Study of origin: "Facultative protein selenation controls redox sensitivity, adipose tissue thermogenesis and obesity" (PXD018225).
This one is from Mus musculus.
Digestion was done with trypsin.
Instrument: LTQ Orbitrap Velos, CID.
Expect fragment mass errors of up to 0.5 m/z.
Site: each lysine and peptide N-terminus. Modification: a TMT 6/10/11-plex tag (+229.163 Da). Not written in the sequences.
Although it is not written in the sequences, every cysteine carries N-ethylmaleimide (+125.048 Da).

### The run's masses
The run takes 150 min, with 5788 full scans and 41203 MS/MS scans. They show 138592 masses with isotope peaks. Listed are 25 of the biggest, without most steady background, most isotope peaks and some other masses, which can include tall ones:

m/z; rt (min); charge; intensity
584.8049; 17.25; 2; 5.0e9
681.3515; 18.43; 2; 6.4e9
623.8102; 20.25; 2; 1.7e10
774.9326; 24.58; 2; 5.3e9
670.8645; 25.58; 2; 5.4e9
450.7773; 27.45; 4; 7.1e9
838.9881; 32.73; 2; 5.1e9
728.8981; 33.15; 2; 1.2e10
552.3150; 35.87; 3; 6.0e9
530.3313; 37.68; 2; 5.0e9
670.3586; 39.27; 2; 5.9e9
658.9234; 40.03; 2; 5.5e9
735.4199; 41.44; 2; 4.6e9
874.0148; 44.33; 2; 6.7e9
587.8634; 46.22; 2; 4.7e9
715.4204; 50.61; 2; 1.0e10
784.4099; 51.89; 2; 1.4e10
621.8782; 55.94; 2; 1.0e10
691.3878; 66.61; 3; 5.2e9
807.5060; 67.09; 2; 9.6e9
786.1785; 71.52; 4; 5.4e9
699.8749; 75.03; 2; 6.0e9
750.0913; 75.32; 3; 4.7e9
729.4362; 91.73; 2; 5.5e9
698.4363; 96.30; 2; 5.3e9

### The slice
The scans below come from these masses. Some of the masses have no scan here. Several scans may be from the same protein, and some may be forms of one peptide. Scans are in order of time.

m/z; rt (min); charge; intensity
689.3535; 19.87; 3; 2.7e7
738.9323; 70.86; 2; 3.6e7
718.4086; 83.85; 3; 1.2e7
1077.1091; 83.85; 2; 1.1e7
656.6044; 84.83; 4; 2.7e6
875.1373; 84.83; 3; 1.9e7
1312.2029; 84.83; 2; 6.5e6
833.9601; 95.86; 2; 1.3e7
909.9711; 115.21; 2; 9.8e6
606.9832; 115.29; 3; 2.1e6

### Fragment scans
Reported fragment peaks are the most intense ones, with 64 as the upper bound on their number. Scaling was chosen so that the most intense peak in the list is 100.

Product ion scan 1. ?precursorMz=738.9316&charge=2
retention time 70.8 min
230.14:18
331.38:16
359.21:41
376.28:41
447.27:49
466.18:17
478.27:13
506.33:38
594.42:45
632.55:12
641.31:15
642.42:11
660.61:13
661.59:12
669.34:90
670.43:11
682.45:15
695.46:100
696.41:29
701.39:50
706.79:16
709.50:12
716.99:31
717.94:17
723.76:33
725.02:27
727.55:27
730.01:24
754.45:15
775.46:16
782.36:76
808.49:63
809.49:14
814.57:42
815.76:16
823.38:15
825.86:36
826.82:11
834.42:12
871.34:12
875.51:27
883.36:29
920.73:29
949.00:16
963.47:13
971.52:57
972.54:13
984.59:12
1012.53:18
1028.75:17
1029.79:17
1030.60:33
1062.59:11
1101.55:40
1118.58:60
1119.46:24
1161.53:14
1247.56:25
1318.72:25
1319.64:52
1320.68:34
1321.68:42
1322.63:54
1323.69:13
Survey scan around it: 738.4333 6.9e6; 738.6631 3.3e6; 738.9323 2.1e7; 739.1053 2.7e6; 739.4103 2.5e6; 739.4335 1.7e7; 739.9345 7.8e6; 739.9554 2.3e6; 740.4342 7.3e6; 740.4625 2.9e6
Top hit: EFYITFAK
Reliability: almost certain
Protein: Integral membrane protein GPR180 (Gpr180, Q8BPS4)
Peak labels:
695.46	y4
669.34	b3
782.36	b4
808.49	y5
1118.58	y7
971.52	y6
447.27	y2
594.42	y3
376.28	y1
359.21	b1
1101.55	b7
506.33	b2
1030.60	b6
883.36	b5
696.41	y4 M+1
730.01	precursor-18^2
1119.46	y7 M+1
1012.53	b6-18
754.45	a4
641.31	a3
809.49	y5 M+1
478.27	a2
972.54	y6 M+1
670.43	b3 M+1

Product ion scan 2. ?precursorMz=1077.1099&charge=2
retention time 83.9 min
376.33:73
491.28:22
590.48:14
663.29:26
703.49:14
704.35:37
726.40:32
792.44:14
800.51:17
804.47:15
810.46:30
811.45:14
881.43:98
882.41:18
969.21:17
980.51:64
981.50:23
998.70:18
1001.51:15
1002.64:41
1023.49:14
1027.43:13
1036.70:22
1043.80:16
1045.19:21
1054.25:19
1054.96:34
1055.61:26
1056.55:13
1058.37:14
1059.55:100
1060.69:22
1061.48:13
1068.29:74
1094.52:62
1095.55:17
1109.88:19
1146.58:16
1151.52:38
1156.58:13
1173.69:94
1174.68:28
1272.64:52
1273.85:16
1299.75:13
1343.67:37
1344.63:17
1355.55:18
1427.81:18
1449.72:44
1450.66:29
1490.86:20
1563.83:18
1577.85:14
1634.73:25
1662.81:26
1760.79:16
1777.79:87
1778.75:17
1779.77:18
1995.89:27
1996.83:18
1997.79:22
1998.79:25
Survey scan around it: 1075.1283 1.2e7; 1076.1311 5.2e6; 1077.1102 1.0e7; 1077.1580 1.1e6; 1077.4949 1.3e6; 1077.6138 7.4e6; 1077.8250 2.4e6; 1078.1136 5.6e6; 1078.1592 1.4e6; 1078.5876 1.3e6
Top hit: AAFGSFAVNGPTTLVDK
Reliability: almost certain
Protein: Nuclear pore complex protein Nup50 (Nup50, Q9JIH2)
Peak labels:
1059.55	y8
881.43	b7
1173.69	y9
1777.79	b16
1068.29	precursor-18^2
376.33	y1
980.51	b8
1094.52	b9
1272.64	y10
1002.64	y7
1151.52	b10
1343.67	y11
810.46	b6
1174.68	y9 M+1
663.29	b5
1662.81	b15
1634.73	y14
981.50	b8 M+1
1060.69	y8 M+1
491.28	y2 or a3
1490.86	y12
882.41	b7 M+1
1563.83	b14
1778.75	b16 M+1
1344.63	y11 M+1
1095.55	b9 M+1
1760.79	b16-17
804.47	y5
590.48	y3
703.49	y4
811.45	b6 M+1
792.44	b6-18
1577.85	y13
1156.58	y9-17

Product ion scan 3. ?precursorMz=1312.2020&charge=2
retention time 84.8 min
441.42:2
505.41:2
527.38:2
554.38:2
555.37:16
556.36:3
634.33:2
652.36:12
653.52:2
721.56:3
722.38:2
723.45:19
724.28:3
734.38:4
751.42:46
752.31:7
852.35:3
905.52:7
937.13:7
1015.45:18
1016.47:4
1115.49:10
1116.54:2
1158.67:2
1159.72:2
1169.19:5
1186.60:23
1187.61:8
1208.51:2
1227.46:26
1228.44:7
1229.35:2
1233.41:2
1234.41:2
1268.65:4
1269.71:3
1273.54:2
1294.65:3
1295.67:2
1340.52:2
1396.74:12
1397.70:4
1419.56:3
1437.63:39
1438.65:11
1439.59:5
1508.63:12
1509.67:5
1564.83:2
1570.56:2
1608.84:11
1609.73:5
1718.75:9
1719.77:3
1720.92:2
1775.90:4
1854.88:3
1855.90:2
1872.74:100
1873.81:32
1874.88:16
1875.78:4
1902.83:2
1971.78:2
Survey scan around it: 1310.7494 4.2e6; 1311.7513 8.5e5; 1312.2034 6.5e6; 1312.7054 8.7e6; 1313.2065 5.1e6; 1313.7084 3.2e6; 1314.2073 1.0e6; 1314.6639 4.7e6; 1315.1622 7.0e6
Top hit: GPGNPVPGPLAPLPDYMSEEK
Reliability: almost certain
Protein: Pre-mRNA-processing-splicing factor 8 (Prpf8, Q99PV0)
Peak labels:
1872.74	y15
751.42	b6
1437.63	y10
1873.81	y15 M+1
1227.46	y8
1186.60	b11
723.45	a6
1015.45	y6
555.37	b4
1396.74	b13
1508.63	y11
652.36	b5
1608.84	b15
1438.65	y10 M+1
1115.49	b10
1718.75	y13
1187.61	b11 M+1
1228.44	y8 M+1
905.52	b8
937.13	y15^2
752.31	b6 M+1
1509.67	y11 M+1
1169.19	y20^2
1609.73	b15 M+1
1016.47	y6 M+1
1397.70	b13 M+1
1775.90	y14
734.38	b6-17
1854.88	y15-18
1719.77	y13 M+1
852.35	y5
1419.56	y10-18
721.56	y4
556.36	b4 M+1
505.41	y2
1158.67	a11
653.52	b5 M+1
1340.52	y9
441.42	b3
1902.83	b17
1116.54	b10 M+1

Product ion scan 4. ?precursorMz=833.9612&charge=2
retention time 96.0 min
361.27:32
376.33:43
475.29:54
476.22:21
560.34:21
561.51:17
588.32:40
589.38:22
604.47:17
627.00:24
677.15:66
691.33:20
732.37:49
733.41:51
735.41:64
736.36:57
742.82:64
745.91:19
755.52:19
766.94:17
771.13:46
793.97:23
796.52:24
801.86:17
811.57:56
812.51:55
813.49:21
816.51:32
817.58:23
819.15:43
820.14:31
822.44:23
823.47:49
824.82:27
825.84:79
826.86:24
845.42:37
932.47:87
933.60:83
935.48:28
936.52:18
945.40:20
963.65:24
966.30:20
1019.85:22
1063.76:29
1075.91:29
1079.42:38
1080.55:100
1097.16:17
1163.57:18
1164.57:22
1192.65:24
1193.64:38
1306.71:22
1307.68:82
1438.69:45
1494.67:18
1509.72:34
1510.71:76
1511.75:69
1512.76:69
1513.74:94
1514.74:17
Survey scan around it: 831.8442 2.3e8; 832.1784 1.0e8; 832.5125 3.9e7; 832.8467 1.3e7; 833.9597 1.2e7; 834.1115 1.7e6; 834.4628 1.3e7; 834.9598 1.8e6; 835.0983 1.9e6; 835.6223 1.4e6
Top hit: MNLFSLCQK
Reliability: almost certain
Protein: Serine/threonine-protein kinase Nek6 (Nek6, Q9ES70)
Peak labels:
932.47	y5
735.41	b4
475.29	b2
732.37	y3
376.33	y1
588.32	b3
1079.42	y6
845.42	y4
361.27	b1
935.48	b6
824.82	precursor-18^2
1192.65	y7
822.44	b5
1306.71	y8
476.22	b2 M+1
560.34	a3
1163.57	b7
936.52	b6 M+1

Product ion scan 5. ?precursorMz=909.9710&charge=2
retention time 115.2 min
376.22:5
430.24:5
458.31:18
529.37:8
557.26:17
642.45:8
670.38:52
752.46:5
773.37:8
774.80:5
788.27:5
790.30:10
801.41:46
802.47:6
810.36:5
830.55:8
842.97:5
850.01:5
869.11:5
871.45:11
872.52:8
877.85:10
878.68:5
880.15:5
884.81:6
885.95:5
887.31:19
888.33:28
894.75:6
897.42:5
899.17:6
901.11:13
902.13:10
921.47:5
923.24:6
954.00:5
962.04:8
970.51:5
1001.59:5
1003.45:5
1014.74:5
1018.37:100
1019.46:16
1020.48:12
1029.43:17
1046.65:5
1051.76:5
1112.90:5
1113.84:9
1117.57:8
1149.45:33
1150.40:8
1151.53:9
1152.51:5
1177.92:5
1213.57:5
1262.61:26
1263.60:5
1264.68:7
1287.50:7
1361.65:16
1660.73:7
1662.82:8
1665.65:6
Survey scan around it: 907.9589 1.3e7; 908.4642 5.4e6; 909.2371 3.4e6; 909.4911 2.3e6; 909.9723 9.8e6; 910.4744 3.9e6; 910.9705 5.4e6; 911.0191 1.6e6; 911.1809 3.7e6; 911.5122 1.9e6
Top hit: CVLMPMPSLGFNR
Reliability: almost certain
Protein: Protein YIPF4 (Yipf4, Q8C407)
Peak labels:
1018.37	y9
670.38	b3
801.41	b4
1149.45	y10
1262.61	y11
458.31	b1
557.26	b2
1029.43	b6
1019.46	y9 M+1
1361.65	y12
901.11	precursor-18^2
790.30	y7
773.37	a4 or y7-17
1150.40	y10 M+1
529.37	a2
642.45	a3
802.47	b4 M+1
430.24	a1
1263.60	y11 M+1
1213.57	b8
921.47	y8

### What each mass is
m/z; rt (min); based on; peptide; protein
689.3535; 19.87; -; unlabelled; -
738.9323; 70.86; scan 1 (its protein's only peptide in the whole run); EFYITFAK; Gpr180 (rests on one peptide)
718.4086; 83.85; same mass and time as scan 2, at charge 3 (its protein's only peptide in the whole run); AAFGSFAVNGPTTLVDK; Nup50 (rests on one peptide)
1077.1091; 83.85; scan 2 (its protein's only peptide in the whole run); AAFGSFAVNGPTTLVDK; Nup50 (rests on one peptide)
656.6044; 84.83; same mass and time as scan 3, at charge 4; GPGNPVPGPLAPLPDYMSEEK; Prpf8
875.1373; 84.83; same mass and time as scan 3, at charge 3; GPGNPVPGPLAPLPDYMSEEK; Prpf8
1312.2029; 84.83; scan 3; GPGNPVPGPLAPLPDYMSEEK; Prpf8
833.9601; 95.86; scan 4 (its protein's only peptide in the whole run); MNLFSLCQK; Nek6 (rests on one peptide)
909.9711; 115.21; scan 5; CVLMPMPSLGFNR; Yipf4
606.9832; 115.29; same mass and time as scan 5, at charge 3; CVLMPMPSLGFNR; Yipf4